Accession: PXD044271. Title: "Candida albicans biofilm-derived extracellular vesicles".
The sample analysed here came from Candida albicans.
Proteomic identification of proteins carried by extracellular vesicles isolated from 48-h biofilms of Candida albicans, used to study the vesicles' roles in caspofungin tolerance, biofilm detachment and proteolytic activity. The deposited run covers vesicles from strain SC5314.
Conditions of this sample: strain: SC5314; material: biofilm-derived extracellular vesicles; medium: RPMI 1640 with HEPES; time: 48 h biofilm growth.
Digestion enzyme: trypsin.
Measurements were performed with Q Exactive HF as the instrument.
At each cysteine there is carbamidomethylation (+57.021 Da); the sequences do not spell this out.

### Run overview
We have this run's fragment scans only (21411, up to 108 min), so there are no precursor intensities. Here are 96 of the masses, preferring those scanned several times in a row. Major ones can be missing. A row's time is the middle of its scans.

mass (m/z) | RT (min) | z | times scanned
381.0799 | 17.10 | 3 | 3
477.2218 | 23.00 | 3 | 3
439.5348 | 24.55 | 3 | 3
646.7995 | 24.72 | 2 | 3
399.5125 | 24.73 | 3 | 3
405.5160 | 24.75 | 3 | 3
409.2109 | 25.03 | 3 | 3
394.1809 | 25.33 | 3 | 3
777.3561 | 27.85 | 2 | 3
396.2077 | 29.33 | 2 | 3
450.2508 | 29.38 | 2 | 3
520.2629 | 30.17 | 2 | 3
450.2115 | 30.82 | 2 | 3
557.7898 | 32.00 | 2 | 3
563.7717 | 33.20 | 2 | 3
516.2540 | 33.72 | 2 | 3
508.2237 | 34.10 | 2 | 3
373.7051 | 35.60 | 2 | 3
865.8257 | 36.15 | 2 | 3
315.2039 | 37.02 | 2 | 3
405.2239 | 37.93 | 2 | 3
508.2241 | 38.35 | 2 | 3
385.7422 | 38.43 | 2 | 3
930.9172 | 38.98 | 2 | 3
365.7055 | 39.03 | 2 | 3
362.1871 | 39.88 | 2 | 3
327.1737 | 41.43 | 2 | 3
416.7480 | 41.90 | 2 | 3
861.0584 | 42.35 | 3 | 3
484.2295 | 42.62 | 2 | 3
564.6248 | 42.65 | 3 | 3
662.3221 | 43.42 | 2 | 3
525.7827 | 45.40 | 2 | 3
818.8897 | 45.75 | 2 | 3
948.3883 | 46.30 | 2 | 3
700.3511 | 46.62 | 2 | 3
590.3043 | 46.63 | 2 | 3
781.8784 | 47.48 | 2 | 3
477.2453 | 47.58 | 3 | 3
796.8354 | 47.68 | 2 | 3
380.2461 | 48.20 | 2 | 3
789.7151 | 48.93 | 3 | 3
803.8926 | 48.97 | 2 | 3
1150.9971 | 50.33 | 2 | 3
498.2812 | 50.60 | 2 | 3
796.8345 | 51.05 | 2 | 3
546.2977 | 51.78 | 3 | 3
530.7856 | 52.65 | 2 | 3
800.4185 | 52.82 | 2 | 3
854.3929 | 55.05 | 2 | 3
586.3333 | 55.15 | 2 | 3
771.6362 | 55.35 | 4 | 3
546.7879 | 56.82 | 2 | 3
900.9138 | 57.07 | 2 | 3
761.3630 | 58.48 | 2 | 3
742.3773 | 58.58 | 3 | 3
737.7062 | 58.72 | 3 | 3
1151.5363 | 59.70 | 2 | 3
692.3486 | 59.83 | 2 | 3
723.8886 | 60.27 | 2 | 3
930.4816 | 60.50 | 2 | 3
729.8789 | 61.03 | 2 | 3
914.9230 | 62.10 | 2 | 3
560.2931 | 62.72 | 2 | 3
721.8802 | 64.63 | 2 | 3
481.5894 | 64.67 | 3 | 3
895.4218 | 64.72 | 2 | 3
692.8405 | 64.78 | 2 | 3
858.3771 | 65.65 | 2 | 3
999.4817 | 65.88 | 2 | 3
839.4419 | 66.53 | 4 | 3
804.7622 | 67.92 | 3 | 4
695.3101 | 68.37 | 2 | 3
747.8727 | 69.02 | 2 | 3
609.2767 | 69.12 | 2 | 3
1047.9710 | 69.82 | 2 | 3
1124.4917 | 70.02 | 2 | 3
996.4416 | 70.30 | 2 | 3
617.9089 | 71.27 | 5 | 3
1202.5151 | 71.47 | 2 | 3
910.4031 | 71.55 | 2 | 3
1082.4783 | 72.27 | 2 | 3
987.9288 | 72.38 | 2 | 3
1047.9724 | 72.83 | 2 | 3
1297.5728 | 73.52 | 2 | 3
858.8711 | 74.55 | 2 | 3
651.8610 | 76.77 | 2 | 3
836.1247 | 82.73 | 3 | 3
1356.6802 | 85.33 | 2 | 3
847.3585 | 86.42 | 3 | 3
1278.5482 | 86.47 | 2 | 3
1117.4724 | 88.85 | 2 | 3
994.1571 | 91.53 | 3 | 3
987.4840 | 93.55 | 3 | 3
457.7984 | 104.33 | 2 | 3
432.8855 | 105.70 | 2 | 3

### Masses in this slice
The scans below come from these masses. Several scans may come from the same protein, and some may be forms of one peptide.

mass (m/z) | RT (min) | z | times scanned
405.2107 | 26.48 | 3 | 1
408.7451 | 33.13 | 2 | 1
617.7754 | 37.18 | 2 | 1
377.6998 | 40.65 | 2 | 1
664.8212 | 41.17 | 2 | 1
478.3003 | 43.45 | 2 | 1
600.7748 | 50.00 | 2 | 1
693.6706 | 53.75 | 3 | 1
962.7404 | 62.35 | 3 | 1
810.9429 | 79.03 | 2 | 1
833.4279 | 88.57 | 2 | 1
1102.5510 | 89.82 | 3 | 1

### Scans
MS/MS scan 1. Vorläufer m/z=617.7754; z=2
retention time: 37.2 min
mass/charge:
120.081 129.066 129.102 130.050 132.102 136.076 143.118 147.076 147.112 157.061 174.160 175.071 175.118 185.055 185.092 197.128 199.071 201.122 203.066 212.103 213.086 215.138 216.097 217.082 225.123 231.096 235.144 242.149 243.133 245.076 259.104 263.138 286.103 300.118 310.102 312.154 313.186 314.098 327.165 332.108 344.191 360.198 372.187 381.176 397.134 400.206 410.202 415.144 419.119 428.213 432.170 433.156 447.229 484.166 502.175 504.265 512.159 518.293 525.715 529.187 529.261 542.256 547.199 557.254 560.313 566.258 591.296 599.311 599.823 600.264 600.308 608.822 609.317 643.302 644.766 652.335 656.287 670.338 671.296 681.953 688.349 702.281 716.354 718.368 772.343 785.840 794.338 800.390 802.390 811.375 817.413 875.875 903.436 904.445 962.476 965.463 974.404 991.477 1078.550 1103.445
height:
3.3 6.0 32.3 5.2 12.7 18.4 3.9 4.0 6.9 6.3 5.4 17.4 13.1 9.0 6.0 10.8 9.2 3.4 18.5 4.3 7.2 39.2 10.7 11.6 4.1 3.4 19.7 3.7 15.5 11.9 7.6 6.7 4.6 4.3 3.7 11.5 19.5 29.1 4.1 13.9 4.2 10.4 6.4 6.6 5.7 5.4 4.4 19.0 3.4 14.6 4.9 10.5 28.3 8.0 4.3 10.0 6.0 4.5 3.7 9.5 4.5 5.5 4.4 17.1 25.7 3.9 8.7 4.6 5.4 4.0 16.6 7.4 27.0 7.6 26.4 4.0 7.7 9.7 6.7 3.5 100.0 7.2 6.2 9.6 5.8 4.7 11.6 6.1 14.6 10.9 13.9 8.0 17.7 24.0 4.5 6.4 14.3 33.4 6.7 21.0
Matched peaks: 132.102 -> y1 | 175.071 -> a2 | 185.055 -> b2-H2O | 203.066 -> b2 | 243.133 -> y2-H2O | 313.186 -> internal PSK | 314.098 -> b3-H2O | 332.108 -> b3 | 415.144 -> b4-H2O | 428.213 -> internal PSKD | 432.170 -> internal SETN | 433.156 -> b4 | 504.265 -> y4 | 529.187 -> b5-H2O | 547.199 -> b5 | 557.254 -> internal PSKDE | 591.296 -> y5 | 670.338 -> y6-H2O | 688.349 -> y6 | 802.390 -> y7 | 903.436 -> y8 | 974.404 -> b9 | 1103.445 -> b10
Proposed peptide: DSETNPSKDEL
P(correct): 99%
From: Peptidyl-prolyl cis-trans isomerase (cypB, A0A8H6F4I1)

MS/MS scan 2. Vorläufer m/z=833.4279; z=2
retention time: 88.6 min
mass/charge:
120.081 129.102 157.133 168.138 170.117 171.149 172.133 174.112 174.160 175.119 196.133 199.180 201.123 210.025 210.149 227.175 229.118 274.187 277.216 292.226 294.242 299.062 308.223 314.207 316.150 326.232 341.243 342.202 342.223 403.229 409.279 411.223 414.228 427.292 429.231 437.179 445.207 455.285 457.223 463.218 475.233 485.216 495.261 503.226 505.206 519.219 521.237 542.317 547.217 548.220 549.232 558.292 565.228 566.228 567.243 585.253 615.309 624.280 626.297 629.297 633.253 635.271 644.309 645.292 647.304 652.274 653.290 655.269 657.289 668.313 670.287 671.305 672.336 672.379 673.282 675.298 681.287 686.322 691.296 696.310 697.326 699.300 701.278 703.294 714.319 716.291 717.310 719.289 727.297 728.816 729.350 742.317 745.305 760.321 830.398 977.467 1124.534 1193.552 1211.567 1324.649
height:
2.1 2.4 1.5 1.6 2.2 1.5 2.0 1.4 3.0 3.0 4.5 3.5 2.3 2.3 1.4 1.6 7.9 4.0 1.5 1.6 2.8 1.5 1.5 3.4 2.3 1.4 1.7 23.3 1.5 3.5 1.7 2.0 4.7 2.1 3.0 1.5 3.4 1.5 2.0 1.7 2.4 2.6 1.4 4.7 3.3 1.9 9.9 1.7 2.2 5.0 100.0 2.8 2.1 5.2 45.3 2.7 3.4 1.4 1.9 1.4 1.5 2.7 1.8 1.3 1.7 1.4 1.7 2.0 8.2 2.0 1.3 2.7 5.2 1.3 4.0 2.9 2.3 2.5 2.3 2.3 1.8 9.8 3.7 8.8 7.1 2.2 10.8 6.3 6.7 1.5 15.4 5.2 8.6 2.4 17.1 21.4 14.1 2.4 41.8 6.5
Matched peaks: 120.081 -> immonium F | 175.119 -> y1 | 201.123 -> a2 | 229.118 -> b2 | 274.187 -> y2 | 314.207 -> a3 | 342.202 -> b3 | 403.229 -> y3 | 427.292 -> a4 | 429.231 -> internal DLIS | 455.285 -> b4 | 495.261 -> internal ISFF | 542.317 -> b5 | 615.309 -> y5 | 672.336 -> y6 | 729.350 -> y7 | 830.398 -> y8 | 977.467 -> y9 | 1124.534 -> y10 | 1193.552 -> y11-H2O | 1211.567 -> y11 | 1324.649 -> y12
Proposed peptide: LDLISFFTGGPDEVR
P(correct): 99%
From: Obg-like ATPase 1 (YBN5, A0A1D8PDE8)

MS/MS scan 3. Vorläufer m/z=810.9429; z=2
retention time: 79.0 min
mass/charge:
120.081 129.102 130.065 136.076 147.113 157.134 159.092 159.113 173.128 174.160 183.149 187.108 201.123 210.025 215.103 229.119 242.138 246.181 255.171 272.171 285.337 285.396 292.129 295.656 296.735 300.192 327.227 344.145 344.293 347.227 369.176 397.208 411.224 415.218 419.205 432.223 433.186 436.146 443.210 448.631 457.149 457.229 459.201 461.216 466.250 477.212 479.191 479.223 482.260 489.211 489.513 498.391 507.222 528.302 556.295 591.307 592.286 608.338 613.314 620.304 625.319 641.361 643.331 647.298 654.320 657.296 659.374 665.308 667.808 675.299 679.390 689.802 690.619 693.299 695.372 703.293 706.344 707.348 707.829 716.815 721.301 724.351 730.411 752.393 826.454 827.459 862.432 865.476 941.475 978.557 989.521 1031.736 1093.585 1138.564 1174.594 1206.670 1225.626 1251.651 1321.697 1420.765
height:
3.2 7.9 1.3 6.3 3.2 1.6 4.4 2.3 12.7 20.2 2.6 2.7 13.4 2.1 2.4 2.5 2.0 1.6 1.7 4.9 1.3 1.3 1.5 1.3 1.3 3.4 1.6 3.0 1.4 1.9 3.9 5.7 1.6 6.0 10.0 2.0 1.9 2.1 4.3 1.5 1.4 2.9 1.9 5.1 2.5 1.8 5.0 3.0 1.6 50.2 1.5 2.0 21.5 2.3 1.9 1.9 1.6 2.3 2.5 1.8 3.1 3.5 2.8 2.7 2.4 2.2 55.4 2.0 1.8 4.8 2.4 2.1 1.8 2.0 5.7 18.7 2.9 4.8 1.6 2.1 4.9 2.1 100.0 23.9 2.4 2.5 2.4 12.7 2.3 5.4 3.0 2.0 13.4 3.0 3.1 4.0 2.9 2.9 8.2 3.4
Matched peaks: 120.081 -> immonium F | 129.102 -> y1-H2O | 147.113 -> y1 | 173.128 -> a2 | 201.123 -> b2 | 246.181 -> y2 | 292.129 -> internal GSF | 300.192 -> b3 | 344.145 -> internal DID | 347.227 -> y3 | 397.208 -> b4-H2O | 415.218 -> b4 | 443.210 -> internal VDID | 457.229 -> internal DIDL | 528.302 -> b5 | 591.307 -> y5-NH3 | 608.338 -> y5 | 625.319 -> b6-H2O | 643.331 -> b6 | 695.372 -> y6 | 752.393 -> y7 | 865.476 -> y8 | 978.557 -> y9 | 1093.585 -> y10 | 1206.670 -> y11 | 1321.697 -> y12 | 1420.765 -> y13
Proposed peptide: SIVDIDLLGSFNTVK
P(correct): 98%
From: 2,4-dienoyl-CoA reductase [(3E)-enoyl-CoA-producing] (CAALFM_C102270CA, A0A1D8PCP4)

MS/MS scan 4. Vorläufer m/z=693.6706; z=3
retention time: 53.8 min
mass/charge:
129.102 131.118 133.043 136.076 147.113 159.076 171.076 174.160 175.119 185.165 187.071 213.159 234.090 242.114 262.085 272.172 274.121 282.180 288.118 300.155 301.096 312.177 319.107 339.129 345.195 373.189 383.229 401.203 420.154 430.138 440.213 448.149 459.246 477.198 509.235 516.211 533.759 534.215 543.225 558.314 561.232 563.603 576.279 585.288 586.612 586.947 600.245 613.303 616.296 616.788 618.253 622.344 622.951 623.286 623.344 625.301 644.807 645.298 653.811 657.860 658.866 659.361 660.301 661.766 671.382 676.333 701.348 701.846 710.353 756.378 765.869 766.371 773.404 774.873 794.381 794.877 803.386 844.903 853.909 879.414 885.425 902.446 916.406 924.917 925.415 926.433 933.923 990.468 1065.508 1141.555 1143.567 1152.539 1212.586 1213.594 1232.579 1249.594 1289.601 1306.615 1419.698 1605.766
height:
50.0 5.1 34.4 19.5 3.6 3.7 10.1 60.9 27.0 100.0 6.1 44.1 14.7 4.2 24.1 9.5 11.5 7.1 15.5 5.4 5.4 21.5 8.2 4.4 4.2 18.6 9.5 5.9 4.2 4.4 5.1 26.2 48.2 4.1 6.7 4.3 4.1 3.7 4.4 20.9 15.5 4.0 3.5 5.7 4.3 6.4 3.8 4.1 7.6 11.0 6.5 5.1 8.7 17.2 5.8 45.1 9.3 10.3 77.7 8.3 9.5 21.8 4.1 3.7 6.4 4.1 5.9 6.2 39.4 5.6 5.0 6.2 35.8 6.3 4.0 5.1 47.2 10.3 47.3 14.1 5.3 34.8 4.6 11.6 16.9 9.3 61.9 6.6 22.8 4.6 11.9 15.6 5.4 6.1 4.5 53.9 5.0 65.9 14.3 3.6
Matched peaks: 133.043 -> immonium C(cam) | 136.076 -> immonium Y | 159.076 -> internal TG | 175.119 -> y1 | 185.165 -> a2 | 187.071 -> internal GE | 213.159 -> b2 | 234.090 -> internal CT-CO | 242.114 -> internal GPS | 262.085 -> internal CT | 274.121 -> internal LC | 288.118 -> internal TGE | 300.155 -> internal GEL | 301.096 -> internal CTG-H2O | 312.177 -> y2 | 319.107 -> internal CTG | 345.195 -> a3 | 373.189 -> b3 | 401.203 -> internal TGEL | 448.149 -> internal CTGE | 459.246 -> y3 | 477.198 -> internal PSYE | 558.314 -> y4 | 616.296 -> y10-H2O++ | 616.788 -> y10-NH3++ | 622.951 -> y16+++ | 623.286 -> y16+++ isotope | 625.301 -> y10++ | 644.807 -> y11-H2O++ | 645.298 -> y11-NH3++ | 653.811 -> y11++ | 659.361 -> y5 | 660.301 -> b6 | 701.348 -> y12-H2O++ | 701.846 -> y12-NH3++ | 710.353 -> y12++ | 756.378 -> y6-NH3 | 765.869 -> y13-H2O++ | 766.371 -> y13-H2O++ isotope | 773.404 -> y6 | 774.873 -> y13++ | 794.381 -> y14-H2O++ | 794.877 -> y14-NH3++ | 803.386 -> y14++ | 844.903 -> y15-H2O++ | 853.909 -> y15++ | 885.425 -> y7-NH3 | 902.446 -> y7 | 924.917 -> y16-H2O++ | 925.415 -> y16-NH3++ | 933.923 -> y16++ | 990.468 -> y17++ | 1065.508 -> y8 | 1152.539 -> y9 | 1232.579 -> y10-NH3 | 1249.594 -> y10 | 1419.698 -> y12 | 1605.766 -> y14
Proposed peptide: VLCTGELGPSYENTVFHR
P(correct): 99%
From: Peptidyl-prolyl cis-trans isomerase (cypB, A0A8H6F4I1)

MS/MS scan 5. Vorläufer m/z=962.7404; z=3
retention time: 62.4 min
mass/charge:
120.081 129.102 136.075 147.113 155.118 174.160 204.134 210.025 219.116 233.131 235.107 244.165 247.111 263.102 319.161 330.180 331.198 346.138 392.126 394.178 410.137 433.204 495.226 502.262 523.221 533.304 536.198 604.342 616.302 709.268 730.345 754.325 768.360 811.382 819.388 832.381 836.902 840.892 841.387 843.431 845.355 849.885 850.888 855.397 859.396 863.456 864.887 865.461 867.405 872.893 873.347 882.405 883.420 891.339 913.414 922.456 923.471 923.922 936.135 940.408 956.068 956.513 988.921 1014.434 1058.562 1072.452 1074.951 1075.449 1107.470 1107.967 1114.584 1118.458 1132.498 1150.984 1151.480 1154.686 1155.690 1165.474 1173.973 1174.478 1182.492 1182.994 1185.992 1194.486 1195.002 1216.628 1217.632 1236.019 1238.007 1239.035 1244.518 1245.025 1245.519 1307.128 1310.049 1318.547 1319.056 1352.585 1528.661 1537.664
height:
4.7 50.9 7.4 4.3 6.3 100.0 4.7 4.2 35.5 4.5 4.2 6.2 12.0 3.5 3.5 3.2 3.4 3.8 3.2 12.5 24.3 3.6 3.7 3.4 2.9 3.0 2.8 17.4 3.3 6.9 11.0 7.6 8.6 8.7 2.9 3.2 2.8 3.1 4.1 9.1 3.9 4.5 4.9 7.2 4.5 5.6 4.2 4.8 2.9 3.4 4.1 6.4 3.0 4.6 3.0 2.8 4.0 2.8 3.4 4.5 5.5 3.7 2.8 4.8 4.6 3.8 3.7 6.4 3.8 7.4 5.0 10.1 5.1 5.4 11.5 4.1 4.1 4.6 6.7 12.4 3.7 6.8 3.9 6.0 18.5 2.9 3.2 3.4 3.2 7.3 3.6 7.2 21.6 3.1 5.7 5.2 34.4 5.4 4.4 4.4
Matched peaks: 120.081 -> immonium F | 129.102 -> y1-H2O | 136.075 -> immonium Y | 147.113 -> y1 | 204.134 -> y2 | 235.107 -> a2 | 263.102 -> b2 | 319.161 -> y3 | 346.138 -> b3-CH4SO | 392.126 -> b3-H2O | 410.137 -> b3 | 433.204 -> y4 | 495.226 -> a4 | 523.221 -> b4 | 768.360 -> y7 | 855.397 -> y8 | 988.921 -> y18++ | 1074.951 -> y20++ | 1075.449 -> y20++ isotope | 1118.458 -> y21++ | 1132.498 -> y11 | 1173.973 -> y22-NH3++ | 1174.478 -> y22-NH3++ isotope | 1182.492 -> y22++ | 1182.994 -> y22++ isotope | 1239.035 -> y23++ | 1352.585 -> y13 | 1537.664 -> y15
Proposed peptide: DFM(ox)IQSGDFEYGQGYGGYSPTHNN(deam)GK
P(correct): 98%
From: Peptidyl-prolyl cis-trans isomerase (cypB, A0A8H6F4I1)

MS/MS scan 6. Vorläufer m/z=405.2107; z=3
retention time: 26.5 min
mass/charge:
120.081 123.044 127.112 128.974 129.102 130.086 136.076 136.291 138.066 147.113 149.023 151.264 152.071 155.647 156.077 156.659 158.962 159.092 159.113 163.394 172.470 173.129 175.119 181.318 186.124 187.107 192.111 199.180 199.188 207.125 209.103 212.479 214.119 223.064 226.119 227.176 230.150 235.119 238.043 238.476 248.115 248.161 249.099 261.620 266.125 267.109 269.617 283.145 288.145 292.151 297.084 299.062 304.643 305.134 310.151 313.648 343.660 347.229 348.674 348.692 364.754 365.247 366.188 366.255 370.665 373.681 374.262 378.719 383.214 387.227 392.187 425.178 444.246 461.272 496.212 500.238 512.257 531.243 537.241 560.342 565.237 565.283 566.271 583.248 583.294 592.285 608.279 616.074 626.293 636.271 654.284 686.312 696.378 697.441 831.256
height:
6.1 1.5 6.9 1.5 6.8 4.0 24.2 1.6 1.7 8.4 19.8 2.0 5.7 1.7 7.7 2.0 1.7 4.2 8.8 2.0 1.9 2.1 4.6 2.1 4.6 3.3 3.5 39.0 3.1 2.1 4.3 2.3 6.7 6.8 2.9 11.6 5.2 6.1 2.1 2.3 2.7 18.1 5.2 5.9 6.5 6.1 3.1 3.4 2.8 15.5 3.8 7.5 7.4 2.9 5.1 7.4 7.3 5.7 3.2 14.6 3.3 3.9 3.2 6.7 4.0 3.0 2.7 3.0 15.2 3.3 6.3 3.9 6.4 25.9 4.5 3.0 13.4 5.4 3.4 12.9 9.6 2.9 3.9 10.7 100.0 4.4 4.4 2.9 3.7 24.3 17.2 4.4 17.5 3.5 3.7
Matched peaks: no assignments
Proposed peptide: none found

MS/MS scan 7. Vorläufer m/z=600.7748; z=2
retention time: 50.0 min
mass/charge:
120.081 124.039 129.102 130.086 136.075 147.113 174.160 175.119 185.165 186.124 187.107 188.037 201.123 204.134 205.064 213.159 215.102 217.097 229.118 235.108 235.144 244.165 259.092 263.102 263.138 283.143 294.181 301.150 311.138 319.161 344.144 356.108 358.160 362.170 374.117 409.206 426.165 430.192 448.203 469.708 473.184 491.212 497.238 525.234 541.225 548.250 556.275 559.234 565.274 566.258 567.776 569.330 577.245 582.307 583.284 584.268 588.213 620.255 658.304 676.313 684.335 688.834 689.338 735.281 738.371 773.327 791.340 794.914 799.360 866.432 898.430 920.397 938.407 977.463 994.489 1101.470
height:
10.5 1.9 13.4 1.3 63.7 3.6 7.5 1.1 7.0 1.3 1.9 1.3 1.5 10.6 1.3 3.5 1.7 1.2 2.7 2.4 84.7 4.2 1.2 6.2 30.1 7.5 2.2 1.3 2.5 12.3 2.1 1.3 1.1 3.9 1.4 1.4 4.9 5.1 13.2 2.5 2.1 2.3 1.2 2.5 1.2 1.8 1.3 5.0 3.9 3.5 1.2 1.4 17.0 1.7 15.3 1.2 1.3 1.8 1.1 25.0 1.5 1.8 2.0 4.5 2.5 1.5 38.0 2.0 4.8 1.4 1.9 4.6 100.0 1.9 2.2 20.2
Matched peaks: 120.081 -> immonium F | 129.102 -> y1-H2O | 130.086 -> y1-NH3 | 136.075 -> immonium Y | 147.113 -> y1 | 186.124 -> y2-H2O | 187.107 -> y2-NH3 | 201.123 -> internal VE-CO | 204.134 -> y2 | 215.102 -> internal DV | 229.118 -> internal VE | 235.108 -> internal FD-CO | 235.144 -> a2 | 259.092 -> internal EE | 263.102 -> internal FD | 263.138 -> b2 | 283.143 -> internal YF-CO | 301.150 -> y3-H2O | 311.138 -> internal YF | 319.161 -> y3 | 344.144 -> internal DVE | 356.108 -> internal EED-H2O | 358.160 -> internal VEE | 362.170 -> internal FDV | 374.117 -> internal EED | 426.165 -> internal YFD | 430.192 -> y4-H2O | 448.203 -> y4 | 469.708 -> y8++ | 473.184 -> internal DVEE | 491.212 -> internal FDVE | 497.238 -> a4 | 525.234 -> b4 | 559.234 -> y5-H2O | 577.245 -> y5 | 658.304 -> y6-H2O | 676.313 -> y6 | 773.327 -> y7-H2O | 791.340 -> y7 | 920.397 -> y8-H2O | 938.407 -> y8 | 1101.470 -> y9
Proposed peptide: VYFDVEEDGK
P(correct): 99%
From: Peptidyl-prolyl cis-trans isomerase (cypB, A0A8H6F4I1)

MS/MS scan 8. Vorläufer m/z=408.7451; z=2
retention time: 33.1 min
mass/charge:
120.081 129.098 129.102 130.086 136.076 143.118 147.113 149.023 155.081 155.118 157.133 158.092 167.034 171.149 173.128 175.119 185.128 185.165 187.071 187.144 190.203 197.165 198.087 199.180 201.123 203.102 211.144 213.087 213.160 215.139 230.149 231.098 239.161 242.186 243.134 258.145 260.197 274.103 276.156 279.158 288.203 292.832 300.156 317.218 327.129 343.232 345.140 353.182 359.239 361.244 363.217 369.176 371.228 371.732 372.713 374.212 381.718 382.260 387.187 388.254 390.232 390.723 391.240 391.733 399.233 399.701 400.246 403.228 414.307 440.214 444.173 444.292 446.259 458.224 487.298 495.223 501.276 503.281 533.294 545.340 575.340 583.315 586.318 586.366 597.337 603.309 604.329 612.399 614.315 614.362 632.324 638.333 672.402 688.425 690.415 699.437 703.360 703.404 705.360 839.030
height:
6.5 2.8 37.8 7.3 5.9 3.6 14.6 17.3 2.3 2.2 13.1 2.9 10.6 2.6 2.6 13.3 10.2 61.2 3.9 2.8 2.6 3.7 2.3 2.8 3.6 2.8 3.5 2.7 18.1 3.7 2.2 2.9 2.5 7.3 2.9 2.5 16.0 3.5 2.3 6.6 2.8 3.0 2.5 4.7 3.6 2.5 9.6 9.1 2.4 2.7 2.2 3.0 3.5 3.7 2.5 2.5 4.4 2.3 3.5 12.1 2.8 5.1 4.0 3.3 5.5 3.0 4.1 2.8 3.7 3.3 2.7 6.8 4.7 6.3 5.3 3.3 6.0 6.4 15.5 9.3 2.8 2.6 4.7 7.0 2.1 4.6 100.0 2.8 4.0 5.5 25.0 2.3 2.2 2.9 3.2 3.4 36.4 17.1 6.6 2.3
Matched peaks: 129.102 -> y1-H2O | 130.086 -> y1-NH3 | 147.113 -> y1 | 185.165 -> a2 | 213.160 -> b2 | 242.186 -> y2-H2O | 258.145 -> y5-H2O++ | 260.197 -> y2 | 274.103 -> internal SGE | 300.156 -> internal GEL | 343.232 -> a4 | 345.140 -> internal ASGE | 371.228 -> b4 | 387.187 -> internal SGEL | 446.259 -> y4 | 533.294 -> y5 | 586.318 -> y6-H2O | 604.329 -> y6 | 703.404 -> y7
Proposed peptide: IVASGELK
P(correct): 99%
From: Peptidyl-prolyl cis-trans isomerase (cypB, A0A8H6F4I1)

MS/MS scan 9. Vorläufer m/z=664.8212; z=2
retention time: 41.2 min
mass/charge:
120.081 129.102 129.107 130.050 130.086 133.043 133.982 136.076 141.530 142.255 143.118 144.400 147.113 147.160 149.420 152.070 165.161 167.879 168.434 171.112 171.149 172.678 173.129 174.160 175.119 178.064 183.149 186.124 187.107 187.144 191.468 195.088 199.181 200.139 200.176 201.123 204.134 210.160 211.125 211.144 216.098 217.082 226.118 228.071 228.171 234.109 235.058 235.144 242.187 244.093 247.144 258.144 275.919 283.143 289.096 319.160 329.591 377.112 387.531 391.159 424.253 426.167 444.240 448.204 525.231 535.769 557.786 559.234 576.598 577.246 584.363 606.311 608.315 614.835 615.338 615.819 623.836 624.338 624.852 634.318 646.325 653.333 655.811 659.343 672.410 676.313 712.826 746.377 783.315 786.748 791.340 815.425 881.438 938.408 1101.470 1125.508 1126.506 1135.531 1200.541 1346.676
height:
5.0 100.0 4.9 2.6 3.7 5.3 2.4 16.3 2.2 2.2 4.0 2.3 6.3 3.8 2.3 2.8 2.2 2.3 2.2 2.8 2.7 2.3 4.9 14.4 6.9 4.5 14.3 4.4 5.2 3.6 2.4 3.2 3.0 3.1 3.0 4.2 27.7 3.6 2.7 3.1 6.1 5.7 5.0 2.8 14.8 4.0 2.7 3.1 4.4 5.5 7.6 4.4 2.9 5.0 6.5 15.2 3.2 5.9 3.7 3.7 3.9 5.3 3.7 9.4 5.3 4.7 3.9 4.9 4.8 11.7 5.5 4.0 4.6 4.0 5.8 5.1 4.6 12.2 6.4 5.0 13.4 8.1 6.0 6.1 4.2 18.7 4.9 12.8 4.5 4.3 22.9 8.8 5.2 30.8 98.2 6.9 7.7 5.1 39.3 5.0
Against scan 7, this peptide measures about 128.09 Da heavier. Recurring here: that scan's y2, y3, y4, y5, y6, y7, y8 and y9. Moved by the same mass: that scan's b4 to 653.333 (b5 here).
Matched peaks: 120.081 -> immonium F | 129.102 -> y1-H2O | 130.086 -> y1-NH3 | 136.076 -> immonium Y | 147.113 -> y1 | 186.124 -> y2-H2O | 187.107 -> y2-NH3 | 200.176 -> a2 | 204.134 -> y2 | 210.160 -> b2-H2O | 211.144 -> b2-NH3 | 228.171 -> b2 | 319.160 -> y3 | 426.167 -> internal YFD | 448.204 -> y4 | 525.231 -> internal VYFD | 559.234 -> y5-H2O | 577.246 -> y5 | 653.333 -> b5 | 655.811 -> precursor-H2O++ | 676.313 -> y6 | 791.340 -> y7 | 881.438 -> b7 | 938.408 -> y8 | 1101.470 -> y9 | 1125.508 -> b9 | 1126.506 -> b9 isotope | 1200.541 -> y10
Proposed peptide: KVYFDVEEDGK
P(correct): 99%
From: Peptidyl-prolyl cis-trans isomerase (cypB, A0A8H6F4I1)

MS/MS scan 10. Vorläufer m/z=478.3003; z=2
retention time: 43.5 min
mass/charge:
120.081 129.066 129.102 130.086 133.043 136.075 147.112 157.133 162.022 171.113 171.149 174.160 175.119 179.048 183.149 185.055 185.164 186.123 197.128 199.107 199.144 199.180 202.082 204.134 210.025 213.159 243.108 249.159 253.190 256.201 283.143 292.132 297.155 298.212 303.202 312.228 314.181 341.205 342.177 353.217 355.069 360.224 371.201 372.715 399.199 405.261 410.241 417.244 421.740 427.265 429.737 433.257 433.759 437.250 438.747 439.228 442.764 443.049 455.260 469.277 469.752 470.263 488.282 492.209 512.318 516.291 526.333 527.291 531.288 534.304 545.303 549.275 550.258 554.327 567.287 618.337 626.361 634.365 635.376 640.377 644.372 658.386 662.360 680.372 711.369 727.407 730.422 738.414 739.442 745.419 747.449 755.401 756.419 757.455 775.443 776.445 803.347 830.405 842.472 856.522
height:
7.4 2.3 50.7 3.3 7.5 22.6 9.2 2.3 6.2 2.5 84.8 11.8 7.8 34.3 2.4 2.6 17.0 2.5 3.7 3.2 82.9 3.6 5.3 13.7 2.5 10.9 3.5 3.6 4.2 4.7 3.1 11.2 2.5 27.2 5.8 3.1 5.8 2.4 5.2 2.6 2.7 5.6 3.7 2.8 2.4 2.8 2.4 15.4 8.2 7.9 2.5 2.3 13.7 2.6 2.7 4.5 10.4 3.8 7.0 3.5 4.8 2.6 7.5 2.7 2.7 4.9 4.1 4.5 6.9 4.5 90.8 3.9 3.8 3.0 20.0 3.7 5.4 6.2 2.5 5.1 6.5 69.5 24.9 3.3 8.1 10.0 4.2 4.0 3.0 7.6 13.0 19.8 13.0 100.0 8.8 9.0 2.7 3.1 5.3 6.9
Matched peaks: 129.066 -> internal GA | 129.102 -> y1-H2O | 130.086 -> y1-NH3 | 147.112 -> y1 | 171.113 -> internal LG | 171.149 -> a2 | 185.164 -> internal VL-CO | 186.123 -> y2-H2O | 199.144 -> b2 | 204.134 -> y2 | 213.159 -> internal VL | 243.108 -> internal GAGG | 298.212 -> b3 | 303.202 -> y3 | 312.228 -> internal VVL | 360.224 -> y4 | 417.244 -> y5 | 488.282 -> y6 | 545.303 -> y7 | 658.386 -> y8 | 757.455 -> y9 | 856.522 -> y10
Proposed peptide: VVVLGAGGVGK
P(correct): 99%
From: Ras-related protein RSR1 (RSR1, P52498)

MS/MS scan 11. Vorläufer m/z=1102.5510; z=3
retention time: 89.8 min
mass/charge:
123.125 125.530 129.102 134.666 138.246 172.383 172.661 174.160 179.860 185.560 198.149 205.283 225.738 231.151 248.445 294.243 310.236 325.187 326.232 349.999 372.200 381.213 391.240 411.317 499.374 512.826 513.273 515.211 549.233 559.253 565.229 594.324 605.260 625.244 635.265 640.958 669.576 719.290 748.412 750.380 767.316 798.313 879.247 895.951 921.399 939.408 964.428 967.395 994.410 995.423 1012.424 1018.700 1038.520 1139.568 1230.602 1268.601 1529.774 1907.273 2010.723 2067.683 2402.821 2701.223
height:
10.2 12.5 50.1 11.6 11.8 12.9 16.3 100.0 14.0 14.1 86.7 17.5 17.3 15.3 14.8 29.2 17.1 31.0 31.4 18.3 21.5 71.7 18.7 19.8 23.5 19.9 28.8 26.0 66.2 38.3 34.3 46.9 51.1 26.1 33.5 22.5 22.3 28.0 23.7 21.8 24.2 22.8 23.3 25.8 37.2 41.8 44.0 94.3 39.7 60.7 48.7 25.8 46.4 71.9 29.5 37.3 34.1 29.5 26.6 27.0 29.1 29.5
Matched peaks: 129.102 -> y1-H2O | 381.213 -> y3 | 594.324 -> y5 | 964.428 -> b9 | 1038.520 -> y10 | 1139.568 -> y11 | 1268.601 -> y12
Proposed peptide: VSADSFDELLGLSTPVQYLETGSSNVNVSFK via the M+2 peak
P(correct): 60%
From: Dihydrolipoamide dehydrogenase-binding protein of pyruvate dehydrogenase complex (PDX1, Q5AKV6), if the peptide is right

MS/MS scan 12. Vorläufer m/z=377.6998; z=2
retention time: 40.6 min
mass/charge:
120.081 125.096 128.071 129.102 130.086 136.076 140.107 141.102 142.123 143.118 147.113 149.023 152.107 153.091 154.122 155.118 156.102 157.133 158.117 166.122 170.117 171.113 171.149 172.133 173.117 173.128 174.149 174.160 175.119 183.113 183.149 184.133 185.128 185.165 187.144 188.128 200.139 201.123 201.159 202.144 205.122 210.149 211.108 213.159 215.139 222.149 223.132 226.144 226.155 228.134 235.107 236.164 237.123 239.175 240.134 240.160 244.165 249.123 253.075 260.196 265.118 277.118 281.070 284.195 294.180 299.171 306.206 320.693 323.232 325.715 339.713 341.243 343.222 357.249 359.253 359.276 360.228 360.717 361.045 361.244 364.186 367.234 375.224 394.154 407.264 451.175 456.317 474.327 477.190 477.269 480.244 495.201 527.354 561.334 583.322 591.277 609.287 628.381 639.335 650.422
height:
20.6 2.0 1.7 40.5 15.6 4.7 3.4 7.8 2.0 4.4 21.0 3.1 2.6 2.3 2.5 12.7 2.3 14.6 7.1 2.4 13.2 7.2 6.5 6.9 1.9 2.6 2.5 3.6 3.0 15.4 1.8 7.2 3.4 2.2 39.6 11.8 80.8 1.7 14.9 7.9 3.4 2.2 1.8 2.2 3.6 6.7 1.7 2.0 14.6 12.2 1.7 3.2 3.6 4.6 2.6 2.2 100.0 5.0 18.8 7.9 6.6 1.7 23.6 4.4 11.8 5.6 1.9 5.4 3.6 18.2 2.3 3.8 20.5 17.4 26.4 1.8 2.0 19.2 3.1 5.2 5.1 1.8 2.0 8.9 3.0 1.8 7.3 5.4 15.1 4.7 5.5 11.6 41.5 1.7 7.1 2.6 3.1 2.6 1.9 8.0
Matched peaks: no assignments
Proposed peptide: unidentified

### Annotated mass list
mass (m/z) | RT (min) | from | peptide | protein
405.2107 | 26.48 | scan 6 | unknown | -
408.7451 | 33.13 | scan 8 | IVASGELK | cypB
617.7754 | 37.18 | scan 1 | DSETNPSKDEL | cypB
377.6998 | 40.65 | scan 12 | unknown | -
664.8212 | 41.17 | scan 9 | KVYFDVEEDGK | cypB
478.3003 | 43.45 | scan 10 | VVVLGAGGVGK | RSR1
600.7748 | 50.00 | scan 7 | VYFDVEEDGK | cypB
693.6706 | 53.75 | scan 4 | VLCTGELGPSYENTVFHR | cypB
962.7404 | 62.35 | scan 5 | DFM(ox)IQSGDFEYGQGYGGYSPTHNN(deam)GK | cypB
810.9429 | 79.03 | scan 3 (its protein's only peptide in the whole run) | SIVDIDLLGSFNTVK | 2,4-dienoyl-CoA reductase [(3E)-enoyl-CoA-producing] (A0A1D8PCP4) (rests on one peptide)
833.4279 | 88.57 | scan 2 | LDLISFFTGGPDEVR | YBN5
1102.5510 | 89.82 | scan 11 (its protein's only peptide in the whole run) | VSADSFDELLGLSTPVQYLETGSSNVNVSFK via the M+2 peak (uncertain) | PDX1, if the peptide is right (rests on one peptide)

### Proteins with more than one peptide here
- Scans 1, 4, 5, 7, 8 and 9: 6 peptides of Peptidyl-prolyl cis-trans isomerase (cypB, A0A8H6F4I1). These scans cover residues 55-65, 88-105, 109-134 and 211-229 of its 229 residues.